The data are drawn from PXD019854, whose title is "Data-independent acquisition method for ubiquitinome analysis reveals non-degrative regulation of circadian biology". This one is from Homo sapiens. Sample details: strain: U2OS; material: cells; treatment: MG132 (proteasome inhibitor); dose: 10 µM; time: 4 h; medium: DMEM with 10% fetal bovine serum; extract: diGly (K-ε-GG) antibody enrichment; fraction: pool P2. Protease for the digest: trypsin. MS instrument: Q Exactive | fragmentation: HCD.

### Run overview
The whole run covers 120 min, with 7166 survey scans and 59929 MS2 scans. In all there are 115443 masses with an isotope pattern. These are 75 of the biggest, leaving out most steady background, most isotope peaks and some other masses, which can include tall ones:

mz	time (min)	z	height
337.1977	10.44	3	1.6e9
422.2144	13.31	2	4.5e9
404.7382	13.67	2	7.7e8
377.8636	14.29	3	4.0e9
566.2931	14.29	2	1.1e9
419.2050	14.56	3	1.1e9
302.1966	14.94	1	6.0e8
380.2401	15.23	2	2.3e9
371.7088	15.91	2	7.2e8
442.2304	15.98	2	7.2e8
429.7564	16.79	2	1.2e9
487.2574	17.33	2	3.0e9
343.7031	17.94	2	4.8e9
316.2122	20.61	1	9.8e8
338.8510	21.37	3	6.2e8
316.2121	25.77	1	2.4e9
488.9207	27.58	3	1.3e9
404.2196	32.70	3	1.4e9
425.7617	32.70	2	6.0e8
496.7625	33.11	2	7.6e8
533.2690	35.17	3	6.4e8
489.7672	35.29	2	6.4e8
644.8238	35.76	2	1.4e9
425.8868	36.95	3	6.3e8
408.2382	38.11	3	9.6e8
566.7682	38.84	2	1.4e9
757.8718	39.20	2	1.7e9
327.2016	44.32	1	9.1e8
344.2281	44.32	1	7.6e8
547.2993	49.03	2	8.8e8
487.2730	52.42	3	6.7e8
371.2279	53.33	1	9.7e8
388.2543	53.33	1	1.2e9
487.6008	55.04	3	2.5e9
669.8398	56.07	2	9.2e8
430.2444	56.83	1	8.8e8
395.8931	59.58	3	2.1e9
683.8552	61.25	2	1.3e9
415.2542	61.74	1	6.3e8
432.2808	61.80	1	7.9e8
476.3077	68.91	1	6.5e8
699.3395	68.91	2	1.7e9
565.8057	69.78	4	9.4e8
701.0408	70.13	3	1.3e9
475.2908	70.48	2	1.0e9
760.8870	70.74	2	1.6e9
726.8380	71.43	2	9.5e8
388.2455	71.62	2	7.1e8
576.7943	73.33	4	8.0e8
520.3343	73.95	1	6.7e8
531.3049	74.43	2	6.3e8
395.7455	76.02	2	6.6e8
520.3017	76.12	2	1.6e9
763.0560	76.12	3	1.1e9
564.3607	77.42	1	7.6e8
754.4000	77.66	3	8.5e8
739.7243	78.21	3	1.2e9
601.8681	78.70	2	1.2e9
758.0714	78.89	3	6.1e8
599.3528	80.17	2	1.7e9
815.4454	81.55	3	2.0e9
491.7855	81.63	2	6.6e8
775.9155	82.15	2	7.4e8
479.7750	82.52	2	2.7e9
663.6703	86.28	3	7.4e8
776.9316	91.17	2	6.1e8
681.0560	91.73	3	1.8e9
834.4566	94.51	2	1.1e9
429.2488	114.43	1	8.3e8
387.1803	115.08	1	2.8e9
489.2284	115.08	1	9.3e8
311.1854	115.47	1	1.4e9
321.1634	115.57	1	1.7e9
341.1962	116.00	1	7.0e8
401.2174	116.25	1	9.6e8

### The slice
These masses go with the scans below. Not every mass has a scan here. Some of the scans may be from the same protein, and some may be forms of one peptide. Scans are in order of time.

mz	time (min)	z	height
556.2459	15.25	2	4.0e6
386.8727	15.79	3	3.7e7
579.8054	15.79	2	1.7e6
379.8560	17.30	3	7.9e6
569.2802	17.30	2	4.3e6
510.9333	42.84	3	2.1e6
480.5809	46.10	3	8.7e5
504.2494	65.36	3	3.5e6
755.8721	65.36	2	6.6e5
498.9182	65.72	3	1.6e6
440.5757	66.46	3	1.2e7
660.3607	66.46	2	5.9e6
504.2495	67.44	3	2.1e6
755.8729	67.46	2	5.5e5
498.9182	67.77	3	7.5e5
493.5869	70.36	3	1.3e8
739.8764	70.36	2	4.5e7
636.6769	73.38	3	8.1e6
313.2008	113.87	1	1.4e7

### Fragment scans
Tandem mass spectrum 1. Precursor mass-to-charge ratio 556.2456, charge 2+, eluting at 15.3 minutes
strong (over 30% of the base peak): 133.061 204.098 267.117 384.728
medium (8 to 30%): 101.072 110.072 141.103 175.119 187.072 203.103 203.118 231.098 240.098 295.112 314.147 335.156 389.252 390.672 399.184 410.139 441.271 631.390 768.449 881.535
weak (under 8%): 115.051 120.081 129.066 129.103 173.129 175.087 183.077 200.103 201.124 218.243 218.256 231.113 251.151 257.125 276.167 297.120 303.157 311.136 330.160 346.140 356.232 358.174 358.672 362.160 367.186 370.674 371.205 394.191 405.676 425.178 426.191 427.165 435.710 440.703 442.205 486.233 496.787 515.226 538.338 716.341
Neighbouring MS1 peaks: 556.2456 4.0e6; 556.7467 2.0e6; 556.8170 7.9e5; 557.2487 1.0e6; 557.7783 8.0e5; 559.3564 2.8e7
Explained peaks:
ion	m/z
Imm-Q	101.072
y1-H2O	115.051
Imm-F	120.081
y1	133.061
y2-NH3	187.072
y2	204.098
b2-CH4SO	231.113
a2	267.117
b2	295.112
y3-H2O	314.147
b3-CH4SO	346.140
b5++	390.672
b3	410.139
y4-H2O	442.205
int. DK[+114.0429]Q	486.233
b5-CH4SO	716.341
Sequence: M[+15.9949]FDK[+114.0429]QQAN
P(correct): 99%
Could also be: none in contention

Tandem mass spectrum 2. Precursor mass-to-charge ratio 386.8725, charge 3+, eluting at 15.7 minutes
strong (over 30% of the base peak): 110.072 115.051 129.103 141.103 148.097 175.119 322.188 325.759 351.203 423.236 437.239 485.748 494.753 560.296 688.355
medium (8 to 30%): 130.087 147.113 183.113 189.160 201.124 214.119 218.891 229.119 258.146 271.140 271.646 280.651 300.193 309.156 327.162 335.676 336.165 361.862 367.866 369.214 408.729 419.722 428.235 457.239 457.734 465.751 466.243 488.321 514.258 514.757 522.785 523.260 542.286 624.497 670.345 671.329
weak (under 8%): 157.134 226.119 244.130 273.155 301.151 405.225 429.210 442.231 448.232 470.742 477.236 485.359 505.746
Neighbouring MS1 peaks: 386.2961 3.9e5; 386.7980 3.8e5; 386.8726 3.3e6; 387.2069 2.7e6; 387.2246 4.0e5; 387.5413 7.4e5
Explained peaks:
ion	m/z
Imm-H	110.072
y1	175.119
a2	201.124
b2	229.119
y4-H2O++	271.646
y4++	280.651
y2	322.188
y5-H2O++	335.676
y5-NH3++	336.165
y3-H2O	405.225
y3	423.236
y6-NH3++	457.239
y6++	465.751
y7-H2O++	514.258
y7-H2O++ isotope	514.757
y7++	523.260
y4-H2O	542.286
y4	560.296
y5-H2O	670.345
y5-NH3	671.329
y5	688.355
Sequence: LDK[+114.0429]QHTFR
P(correct): 99%
Could also be: none in contention

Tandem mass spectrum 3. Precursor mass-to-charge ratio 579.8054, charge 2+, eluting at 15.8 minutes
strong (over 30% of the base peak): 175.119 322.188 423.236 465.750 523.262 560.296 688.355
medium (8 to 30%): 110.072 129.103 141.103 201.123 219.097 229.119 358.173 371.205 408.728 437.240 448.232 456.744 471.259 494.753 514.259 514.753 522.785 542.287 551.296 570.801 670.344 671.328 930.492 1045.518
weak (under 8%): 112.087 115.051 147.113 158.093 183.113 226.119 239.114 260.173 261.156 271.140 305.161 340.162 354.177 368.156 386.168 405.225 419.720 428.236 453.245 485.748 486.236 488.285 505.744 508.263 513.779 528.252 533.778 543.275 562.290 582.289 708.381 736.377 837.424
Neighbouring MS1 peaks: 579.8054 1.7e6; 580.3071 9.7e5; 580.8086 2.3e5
The same neutral mass as scan 2, in a different charge state and at about the same time. Shared peaks include scan 2's b2, y1, y2, y3, y4, y5, y6++ and y7++.
Explained peaks:
ion	m/z
Imm-H	110.072
Imm-R-NH3	112.087
y1-NH3	158.093
y1	175.119
a2	201.123
b2	229.119
int. HT	239.114
y2-NH3	305.161
y2	322.188
int. DK[+114.0429]	358.173
int. K[+114.0429]Q	371.205
y3-H2O	405.225
y3	423.236
b3-H2O	453.245
y6-H2O++	456.744
y6++	465.750
b3	471.259
int. DK[+114.0429]Q	486.236
int. K[+114.0429]QH	508.263
y7-H2O++	514.259
y7-NH3++	514.753
y7++	523.262
y4-H2O	542.287
y4	560.296
parent-H2O++	570.801
b4-NH3	582.289
y5-H2O	670.344
y5-NH3	671.328
y5	688.355
a5	708.381
b5	736.377
b6	837.424
y6	930.492
y7	1045.518
Sequence: LDK[+114.0429]QHTFR
P(correct): 99%
Could also be: none in contention

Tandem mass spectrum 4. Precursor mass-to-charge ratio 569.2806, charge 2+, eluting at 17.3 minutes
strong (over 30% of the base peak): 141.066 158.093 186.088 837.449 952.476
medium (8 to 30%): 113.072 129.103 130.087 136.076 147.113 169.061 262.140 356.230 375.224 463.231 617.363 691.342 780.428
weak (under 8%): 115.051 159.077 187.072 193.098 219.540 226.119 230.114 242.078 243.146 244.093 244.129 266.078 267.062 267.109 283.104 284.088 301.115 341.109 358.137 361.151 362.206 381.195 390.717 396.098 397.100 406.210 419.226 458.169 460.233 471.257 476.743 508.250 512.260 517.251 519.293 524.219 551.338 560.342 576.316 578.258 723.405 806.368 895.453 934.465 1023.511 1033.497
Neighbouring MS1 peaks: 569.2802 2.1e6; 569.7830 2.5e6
Explained peaks:
ion	m/z
y1-H2O	129.103
y1-NH3	130.087
Imm-Y	136.076
y1	147.113
a2	158.093
int. AD-CO	159.077
b2-NH3	169.061
b2	186.088
int. AD	187.072
int. ADG	244.093
y2-H2O	244.129
y2	262.140
b3-H2O	283.104
b3-NH3	284.088
b3	301.115
b4-NH3	341.109
int. K[+114.0429]L	356.230
b4	358.137
y3	375.224
y5++	390.717
int. YK[+114.0429]	406.210
y6++	419.226
int. GYK[+114.0429]	463.231
int. K[+114.0429]LD	471.257
y7++	476.743
y8++	512.260
int. YK[+114.0429]L	519.293
int. GYK[+114.0429]L	576.316
int. DGYK[+114.0429]	578.258
y4	617.363
y5	780.428
y6	837.449
y7-H2O	934.465
y7	952.476
y8	1023.511
Sequence: NADGYK[+114.0429]LDK
P(correct): 99%
Could also be: none in contention

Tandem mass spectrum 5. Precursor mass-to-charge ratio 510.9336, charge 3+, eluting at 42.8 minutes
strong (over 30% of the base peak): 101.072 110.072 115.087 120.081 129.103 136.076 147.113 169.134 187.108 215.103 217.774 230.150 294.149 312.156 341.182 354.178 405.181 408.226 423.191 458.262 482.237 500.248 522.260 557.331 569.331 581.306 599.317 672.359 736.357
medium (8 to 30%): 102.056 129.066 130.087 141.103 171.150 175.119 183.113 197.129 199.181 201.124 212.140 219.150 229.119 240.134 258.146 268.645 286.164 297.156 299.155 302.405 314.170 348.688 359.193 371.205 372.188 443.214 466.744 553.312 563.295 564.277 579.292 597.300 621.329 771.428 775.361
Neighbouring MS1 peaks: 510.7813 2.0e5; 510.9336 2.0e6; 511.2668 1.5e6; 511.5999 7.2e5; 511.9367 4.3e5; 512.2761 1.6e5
Explained peaks:
ion	m/z
Imm-Q	101.072
a1	102.056
y1-H2O	129.103
y1-NH3	130.087
y1	147.113
y2-CH4SO	230.150
y2	294.149
int. PVD	312.156
int. VDV	314.170
b5++	348.688
b2-H2O	354.178
y3-CH4SO	359.193
b2	372.188
y3-H2O	405.181
y3	423.191
int. DVVE	443.214
y4-CH4SO	458.262
y8++	466.744
b3-H2O	482.237
b3	500.248
y4	522.260
y5-CH4SO	557.331
b4-H2O	581.306
b4	599.317
y5	621.329
y6-CH4SO	672.359
y6	736.357
y7-CH4SO	771.428
Sequence: EK[+114.0429]QVPVDVVEM[+15.9949]K
P(correct): 99%
Could also be: none in contention

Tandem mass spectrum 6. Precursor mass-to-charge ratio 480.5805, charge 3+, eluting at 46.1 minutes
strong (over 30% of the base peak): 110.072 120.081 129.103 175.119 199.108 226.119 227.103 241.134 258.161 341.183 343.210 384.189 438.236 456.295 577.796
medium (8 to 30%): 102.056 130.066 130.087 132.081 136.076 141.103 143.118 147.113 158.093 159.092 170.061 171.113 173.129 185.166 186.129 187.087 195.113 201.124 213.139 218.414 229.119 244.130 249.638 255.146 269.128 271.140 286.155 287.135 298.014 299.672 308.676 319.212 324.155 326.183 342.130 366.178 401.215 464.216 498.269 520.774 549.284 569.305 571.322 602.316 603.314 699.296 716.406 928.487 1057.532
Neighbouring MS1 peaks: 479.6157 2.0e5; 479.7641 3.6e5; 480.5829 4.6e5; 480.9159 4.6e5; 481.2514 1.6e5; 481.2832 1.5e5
Explained peaks:
ion	m/z
Imm-E	102.056
y1-NH3	158.093
Imm-W	159.092
y1	175.119
a2	258.161
b2	286.155
y3-NH3	326.183
int. PED	342.130
y3	343.210
y4	456.295
y5	571.322
y9++	577.796
int. PEDK[+114.0429]D	699.296
y7	928.487
y8	1057.532
Sequence: WVPEDK[+114.0429]DIPAR
P(correct): 99%
Could also be: none in contention

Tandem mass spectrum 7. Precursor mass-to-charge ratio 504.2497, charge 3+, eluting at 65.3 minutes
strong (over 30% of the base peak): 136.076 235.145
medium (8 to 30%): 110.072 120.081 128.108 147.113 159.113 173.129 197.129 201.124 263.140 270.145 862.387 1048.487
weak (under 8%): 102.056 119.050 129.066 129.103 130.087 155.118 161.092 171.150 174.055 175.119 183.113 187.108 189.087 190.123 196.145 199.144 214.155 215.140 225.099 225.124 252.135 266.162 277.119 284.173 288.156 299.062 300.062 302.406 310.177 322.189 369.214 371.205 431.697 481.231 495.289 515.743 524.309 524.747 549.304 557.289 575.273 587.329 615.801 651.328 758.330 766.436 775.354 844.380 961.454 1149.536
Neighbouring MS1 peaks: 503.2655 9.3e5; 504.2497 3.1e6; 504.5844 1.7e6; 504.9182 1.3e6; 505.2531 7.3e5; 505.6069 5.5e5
Explained peaks:
ion	m/z
Imm-H	110.072
y1-H2O	129.103
y1-NH3	130.087
Imm-Y	136.076
y1	147.113
int. SV-CO	159.113
int. TS-CO	161.092
int. VV-CO	171.150
int. VT-CO	173.129
int. VT-H2O	183.113
int. SV	187.108
int. TS	189.087
int. VV	199.144
int. VT	201.124
int. SH	225.099
a2	235.145
b2	263.140
y2-H2O	266.162
int. VTS-H2O	270.145
y2	284.173
int. VTS	288.156
y3	371.205
y6++	431.697
y7++	481.231
y8-H2O++	515.743
y8++	524.747
y4	557.289
y9++	575.273
y10-H2O++	615.801
y5-NH3	758.330
y5	775.354
y6-H2O	844.380
y6	862.387
y7	961.454
y8	1048.487
y9	1149.536
Sequence: YVVTSVSW[+31.9898]WSHK
P(correct): 85%
Could also be: something else [15%]

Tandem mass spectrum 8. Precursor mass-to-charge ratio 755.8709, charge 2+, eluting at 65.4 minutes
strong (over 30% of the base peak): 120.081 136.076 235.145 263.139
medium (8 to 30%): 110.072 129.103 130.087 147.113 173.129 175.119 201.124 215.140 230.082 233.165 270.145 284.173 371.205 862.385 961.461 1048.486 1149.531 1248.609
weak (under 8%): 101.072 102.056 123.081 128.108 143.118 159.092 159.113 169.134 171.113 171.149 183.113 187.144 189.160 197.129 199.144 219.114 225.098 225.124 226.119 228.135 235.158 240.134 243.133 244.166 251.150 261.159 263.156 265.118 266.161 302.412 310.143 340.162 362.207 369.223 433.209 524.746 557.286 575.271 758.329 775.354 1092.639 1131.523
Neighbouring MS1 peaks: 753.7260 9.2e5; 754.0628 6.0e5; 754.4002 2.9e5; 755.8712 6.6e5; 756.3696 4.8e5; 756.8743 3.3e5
Same neutral mass as scan 7, in a different charge state and at about the same time. Shared peaks include that scan's y4, y5, y6, y7, y8, y8++, y9 and y9++.
Explained peaks:
ion	m/z
Imm-H	110.072
y1-H2O	129.103
y1-NH3	130.087
Imm-Y	136.076
y1	147.113
Imm-W	159.092
int. VV-CO	171.149
int. VT-CO	173.129
int. VT-H2O	183.113
int. VV	199.144
int. VT	201.124
int. SH	225.098
a2	235.145
b2	263.139
y2-H2O	266.161
y2	284.173
b3	362.207
y3	371.205
y8++	524.746
y4	557.286
y9++	575.271
y5-NH3	758.329
y5	775.354
y6	862.385
y7	961.461
y8	1048.486
y9-H2O	1131.523
y9	1149.531
y10	1248.609
Sequence: YVVTSVSW[+31.9898]WSHK
P(correct): 85%
Could also be: something else [15%]

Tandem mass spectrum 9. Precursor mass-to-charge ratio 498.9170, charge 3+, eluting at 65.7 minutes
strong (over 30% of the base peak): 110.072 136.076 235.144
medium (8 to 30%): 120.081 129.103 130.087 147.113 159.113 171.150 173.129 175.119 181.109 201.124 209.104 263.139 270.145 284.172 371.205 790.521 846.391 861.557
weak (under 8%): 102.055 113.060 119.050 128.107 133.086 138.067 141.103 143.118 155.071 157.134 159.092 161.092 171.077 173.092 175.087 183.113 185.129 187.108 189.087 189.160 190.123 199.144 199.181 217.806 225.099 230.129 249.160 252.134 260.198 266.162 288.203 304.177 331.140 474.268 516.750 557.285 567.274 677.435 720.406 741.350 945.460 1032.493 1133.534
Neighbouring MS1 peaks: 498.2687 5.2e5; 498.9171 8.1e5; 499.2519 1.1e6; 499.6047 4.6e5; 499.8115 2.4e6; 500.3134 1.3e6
Against scan 8, the neutral mass is about 16.00 Da lighter. Shared peaks include scan 8's b2, y1, y2, y3 and y4. Shifted by that mass, divided by the ion's charge: scan 8's y6 to 846.391, y7 to 945.460, y8 to 1032.493, y8++ to 516.750, y9 to 1133.534.
Explained peaks:
ion	m/z
Imm-H	110.072
y1-H2O	129.103
y1-NH3	130.087
Imm-Y	136.076
y1	147.113
Imm-W	159.092
int. SV-CO	159.113
int. TS-CO	161.092
int. TS-H2O	171.077
int. VV-CO	171.150
int. VT-CO	173.129
int. VT-H2O	183.113
int. SV	187.108
int. TS	189.087
int. VV	199.144
int. VT	201.124
int. SH	225.099
a2	235.144
b2	263.139
y2-H2O	266.162
y2	284.172
y3	371.205
y8++	516.750
y4	557.285
y9++	567.274
y5-H2O	741.350
y6	846.391
y7	945.460
y8	1032.493
y9	1133.534
Sequence: YVVTSVSW[+15.9949]WSHK
P(correct): 75%
Could also be: something else [25%]

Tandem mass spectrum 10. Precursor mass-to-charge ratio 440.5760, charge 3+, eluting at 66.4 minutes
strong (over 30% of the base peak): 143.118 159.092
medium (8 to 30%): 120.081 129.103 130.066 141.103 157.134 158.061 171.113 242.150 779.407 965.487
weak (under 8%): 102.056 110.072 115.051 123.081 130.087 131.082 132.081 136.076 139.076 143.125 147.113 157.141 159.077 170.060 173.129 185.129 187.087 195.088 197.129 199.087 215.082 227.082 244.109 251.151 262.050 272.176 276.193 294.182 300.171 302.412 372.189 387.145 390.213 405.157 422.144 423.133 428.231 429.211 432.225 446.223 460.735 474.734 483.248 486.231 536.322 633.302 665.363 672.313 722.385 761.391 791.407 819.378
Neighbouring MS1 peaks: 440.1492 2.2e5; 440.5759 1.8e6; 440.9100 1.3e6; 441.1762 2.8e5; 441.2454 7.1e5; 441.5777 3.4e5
Explained peaks:
ion	m/z
Imm-E	102.056
int. GG	115.051
Imm-F	120.081
y1-H2O	129.103
y1-NH3	130.087
a2	143.118
y1	147.113
int. IA-CO	157.134
Imm-W	159.092
b2	171.113
int. IA	185.129
b3	242.150
int. WG	244.109
int. LW-CO	272.176
y2	294.182
int. LW	300.171
int. EK[+114.0429]	372.189
int. K[+114.0429]F	390.213
int. ALWG	428.231
int. GEK[+114.0429]	429.211
y7-NH3++	474.734
y7++	483.248
int. GGEK[+114.0429]	486.231
y3	536.322
y4	665.363
y5	722.385
y6-H2O	761.391
y6	779.407
y7	965.487
Sequence: GIALWGGEK[+114.0429]FK
P(correct): 99%
Could also be: none in contention

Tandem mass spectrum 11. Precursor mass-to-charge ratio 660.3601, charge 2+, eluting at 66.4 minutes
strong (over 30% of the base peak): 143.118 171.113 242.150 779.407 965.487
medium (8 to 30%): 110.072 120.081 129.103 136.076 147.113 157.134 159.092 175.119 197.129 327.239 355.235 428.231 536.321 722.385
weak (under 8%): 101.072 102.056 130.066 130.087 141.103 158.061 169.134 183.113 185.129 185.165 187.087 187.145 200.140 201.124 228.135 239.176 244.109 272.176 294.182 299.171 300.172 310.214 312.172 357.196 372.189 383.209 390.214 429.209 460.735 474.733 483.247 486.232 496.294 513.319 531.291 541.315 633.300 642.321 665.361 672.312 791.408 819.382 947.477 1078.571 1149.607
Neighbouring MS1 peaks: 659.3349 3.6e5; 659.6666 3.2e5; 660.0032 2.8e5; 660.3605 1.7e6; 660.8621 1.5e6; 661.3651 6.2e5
Same neutral mass as scan 10, in a different charge state and at about the same time. The peaks in common include that scan's y1, y2, y3, y4, y5, y6, y7 and y7++.
Explained peaks:
ion	m/z
Imm-E	102.056
Imm-F	120.081
y1-H2O	129.103
y1-NH3	130.087
a2	143.118
y1	147.113
int. IA-CO	157.134
Imm-W	159.092
b2	171.113
int. IA	185.129
b3	242.150
int. WG	244.109
int. LW-CO	272.176
y2	294.182
int. LW	300.172
a4	327.239
b4	355.235
int. LWG	357.196
int. EK[+114.0429]	372.189
int. K[+114.0429]F	390.214
int. ALWG	428.231
int. GEK[+114.0429]	429.209
y7-NH3++	474.733
y7++	483.247
int. GGEK[+114.0429]	486.232
a5	513.319
y3	536.321
b5	541.315
y4	665.361
y5	722.385
y6	779.407
y7-H2O	947.477
y7	965.487
y8	1078.571
y9	1149.607
Sequence: GIALWGGEK[+114.0429]FK
P(correct): 99%
Could also be: none in contention

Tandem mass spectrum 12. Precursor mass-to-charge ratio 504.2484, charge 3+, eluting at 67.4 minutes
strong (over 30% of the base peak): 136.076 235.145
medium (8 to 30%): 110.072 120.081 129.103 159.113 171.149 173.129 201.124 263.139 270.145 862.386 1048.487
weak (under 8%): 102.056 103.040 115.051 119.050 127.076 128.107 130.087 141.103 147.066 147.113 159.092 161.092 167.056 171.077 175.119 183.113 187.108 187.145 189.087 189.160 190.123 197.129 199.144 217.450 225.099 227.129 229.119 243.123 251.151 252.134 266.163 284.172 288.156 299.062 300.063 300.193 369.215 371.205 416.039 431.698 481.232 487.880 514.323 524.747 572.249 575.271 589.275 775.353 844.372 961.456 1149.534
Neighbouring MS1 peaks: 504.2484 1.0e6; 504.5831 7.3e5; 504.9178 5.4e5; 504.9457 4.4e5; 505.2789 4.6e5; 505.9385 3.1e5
Same neutral mass as scan 8, at another charge, but 2 min later. A modification may sit on another residue here, which would move the fragments between the two sites. Recurring here: scan 8's y3, y5, y6, y7, y8, y8++, y9 and y9++.
Explained peaks:
ion	m/z
Imm-H	110.072
y1-H2O	129.103
y1-NH3	130.087
Imm-Y	136.076
y1	147.113
Imm-W	159.092
int. SV-CO	159.113
int. TS-CO	161.092
int. TS-H2O	171.077
int. VV-CO	171.149
int. VT-CO	173.129
int. VT-H2O	183.113
int. SV	187.108
int. TS	189.087
int. VV	199.144
int. VT	201.124
int. SH	225.099
a2	235.145
b2	263.139
y2-H2O	266.163
int. VTS-H2O	270.145
y2	284.172
int. VTS	288.156
int. VVT	300.193
y3	371.205
y6++	431.698
y7++	481.232
y8++	524.747
y4-NH3	572.249
y9++	575.271
y4	589.275
y5	775.353
y6-H2O	844.372
y6	862.386
y7	961.456
y8	1048.487
y9	1149.534
Sequence: YVVTSVSWW[+31.9898]SHK
P(correct): 90%
Could also be: none in contention

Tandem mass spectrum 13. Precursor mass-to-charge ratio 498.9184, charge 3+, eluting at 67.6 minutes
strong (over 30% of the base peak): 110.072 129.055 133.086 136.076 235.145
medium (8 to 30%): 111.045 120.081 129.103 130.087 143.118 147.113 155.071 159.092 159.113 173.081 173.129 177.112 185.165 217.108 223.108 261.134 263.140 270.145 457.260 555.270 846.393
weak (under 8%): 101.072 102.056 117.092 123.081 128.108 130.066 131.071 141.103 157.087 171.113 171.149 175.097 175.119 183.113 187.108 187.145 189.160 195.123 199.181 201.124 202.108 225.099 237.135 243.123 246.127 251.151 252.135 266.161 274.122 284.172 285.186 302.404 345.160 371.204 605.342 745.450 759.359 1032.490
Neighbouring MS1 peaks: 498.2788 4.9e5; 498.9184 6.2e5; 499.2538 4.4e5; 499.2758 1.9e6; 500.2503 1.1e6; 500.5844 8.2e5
Compared with scan 12, the neutral mass is about 15.99 Da lighter. Recurring here: that scan's b2, y1, y2 and y3. Moved by the same mass: that scan's y5 to 759.359, y6 to 846.393, y8 to 1032.490.
Explained peaks:
ion	m/z
Imm-H	110.072
y1-H2O	129.103
y1-NH3	130.087
Imm-Y	136.076
y1	147.113
Imm-W	159.092
a2	235.145
b2	263.140
y2-H2O	266.161
y2	284.172
y3	371.204
y4-H2O	555.270
y5	759.359
y6	846.393
y8	1032.490
Sequence: YVVTSVSWW[+15.9949]SHK
P(correct): 60%
Could also be: YVVTSVSW[+15.9949]WSHK [15%]; something else [25%]
These differ only in where the modification sits.

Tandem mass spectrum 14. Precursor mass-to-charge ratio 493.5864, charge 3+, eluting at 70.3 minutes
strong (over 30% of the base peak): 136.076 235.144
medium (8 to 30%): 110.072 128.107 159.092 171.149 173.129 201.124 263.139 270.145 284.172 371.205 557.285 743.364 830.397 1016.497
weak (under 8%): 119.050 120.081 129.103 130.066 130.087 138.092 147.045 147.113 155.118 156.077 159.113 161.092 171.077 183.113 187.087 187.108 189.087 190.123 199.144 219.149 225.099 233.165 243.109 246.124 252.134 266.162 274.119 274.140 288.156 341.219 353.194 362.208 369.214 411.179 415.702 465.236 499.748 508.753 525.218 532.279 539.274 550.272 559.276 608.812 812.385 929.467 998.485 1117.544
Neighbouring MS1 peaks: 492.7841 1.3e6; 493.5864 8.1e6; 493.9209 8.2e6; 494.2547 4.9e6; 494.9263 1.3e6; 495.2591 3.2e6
Relative to scan 12, the neutral mass is about 31.99 Da lighter. Recurring here: that scan's b2, y1, y2 and y3. Moved by the same mass, divided by the ion's charge: that scan's y4 to 557.285, y5 to 743.364, y6 to 830.397, y6++ to 415.702, y7 to 929.467.
Explained peaks:
ion	m/z
Imm-H	110.072
y1-H2O	129.103
y1-NH3	130.087
Imm-Y	136.076
y1	147.113
Imm-W	159.092
int. SV-CO	159.113
int. TS-CO	161.092
int. TS-H2O	171.077
int. VV-CO	171.149
int. VT-CO	173.129
int. VT-H2O	183.113
int. SV	187.108
int. TS	189.087
int. VV	199.144
int. VT	201.124
int. SH	225.099
a2	235.144
int. SW-CO	246.124
b2	263.139
y2-H2O	266.162
int. VTS-H2O	270.145
int. SW	274.119
int. SVS	274.140
y2	284.172
int. VTS	288.156
y3-H2O	353.194
b3	362.208
y3	371.205
int. WSH	411.179
y6++	415.702
y7++	465.236
y8-H2O++	499.748
y8++	508.753
b5-H2O	532.279
y4-H2O	539.274
y9-H2O++	550.272
y4	557.285
y9++	559.276
y10++	608.812
y5	743.364
y6-H2O	812.385
y6	830.397
y7	929.467
y8-H2O	998.485
y8	1016.497
y9	1117.544
Sequence: YVVTSVSWWSHK
P(correct): 99%
Could also be: none in contention

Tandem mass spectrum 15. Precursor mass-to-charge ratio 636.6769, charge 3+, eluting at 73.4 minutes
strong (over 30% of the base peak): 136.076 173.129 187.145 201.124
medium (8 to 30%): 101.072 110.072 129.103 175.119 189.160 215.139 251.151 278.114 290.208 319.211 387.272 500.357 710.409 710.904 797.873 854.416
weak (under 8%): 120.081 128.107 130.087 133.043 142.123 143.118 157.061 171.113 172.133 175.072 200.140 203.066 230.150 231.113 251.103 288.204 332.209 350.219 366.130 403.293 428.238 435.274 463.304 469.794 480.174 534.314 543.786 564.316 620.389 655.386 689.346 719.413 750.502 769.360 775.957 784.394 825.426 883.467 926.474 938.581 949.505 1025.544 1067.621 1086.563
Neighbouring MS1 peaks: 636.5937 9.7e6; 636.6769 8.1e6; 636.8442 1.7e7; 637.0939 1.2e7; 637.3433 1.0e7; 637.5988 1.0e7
Explained peaks:
ion	m/z
Imm-Q	101.072
Imm-F	120.081
a2	171.113
y1	175.119
y3	435.274
y4	564.316
b7	784.394
y6	825.426
b8	883.467
y7	926.474
y8	1025.544
Sequence: TPK[+114.0429]GTQGVVTNFEIFR
P(correct): 90%
Could also be: none in contention

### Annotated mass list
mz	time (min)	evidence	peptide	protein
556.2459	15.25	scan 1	M[+15.9949]FDK[+114.0429]QQAN	EIF3B
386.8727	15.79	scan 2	LDK[+114.0429]QHTFR	EIF3B
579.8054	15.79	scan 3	LDK[+114.0429]QHTFR	EIF3B
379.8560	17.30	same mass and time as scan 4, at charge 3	NADGYK[+114.0429]LDK	EIF3B
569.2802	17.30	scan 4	NADGYK[+114.0429]LDK	EIF3B
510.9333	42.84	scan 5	EK[+114.0429]QVPVDVVEM[+15.9949]K	EIF3B
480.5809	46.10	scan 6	WVPEDK[+114.0429]DIPAR	EIF3B
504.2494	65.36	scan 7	YVVTSVSW[+31.9898]WSHK	EIF3B
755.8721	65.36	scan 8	YVVTSVSW[+31.9898]WSHK	EIF3B
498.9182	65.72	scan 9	YVVTSVSW[+15.9949]WSHK (uncertain)	EIF3B, if the peptide is right
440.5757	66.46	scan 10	GIALWGGEK[+114.0429]FK	EIF3B
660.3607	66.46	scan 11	GIALWGGEK[+114.0429]FK	EIF3B
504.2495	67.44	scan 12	YVVTSVSWW[+31.9898]SHK	EIF3B
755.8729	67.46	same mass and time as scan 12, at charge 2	YVVTSVSWW[+31.9898]SHK	EIF3B
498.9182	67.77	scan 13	YVVTSVSWW[+15.9949]SHK (uncertain)	EIF3B, if the peptide is right
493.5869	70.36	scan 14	YVVTSVSWWSHK	EIF3B
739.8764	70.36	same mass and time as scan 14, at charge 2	YVVTSVSWWSHK	EIF3B
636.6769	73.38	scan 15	TPK[+114.0429]GTQGVVTNFEIFR	EIF3B
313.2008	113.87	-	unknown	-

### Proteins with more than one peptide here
- Scans 1, 2, 3, 4, 5, 6, 7, 8, 10, 11, 12, 14 and 15: 8 peptides of Eukaryotic translation initiation factor 3 subunit B (EIF3B, P55884). These scans cover residues 249-262, 356-366, 482-492, 533-548, 551-562, 605-612 and 665-676 of its 814 residues. Scans 9 and 13 may belong here too.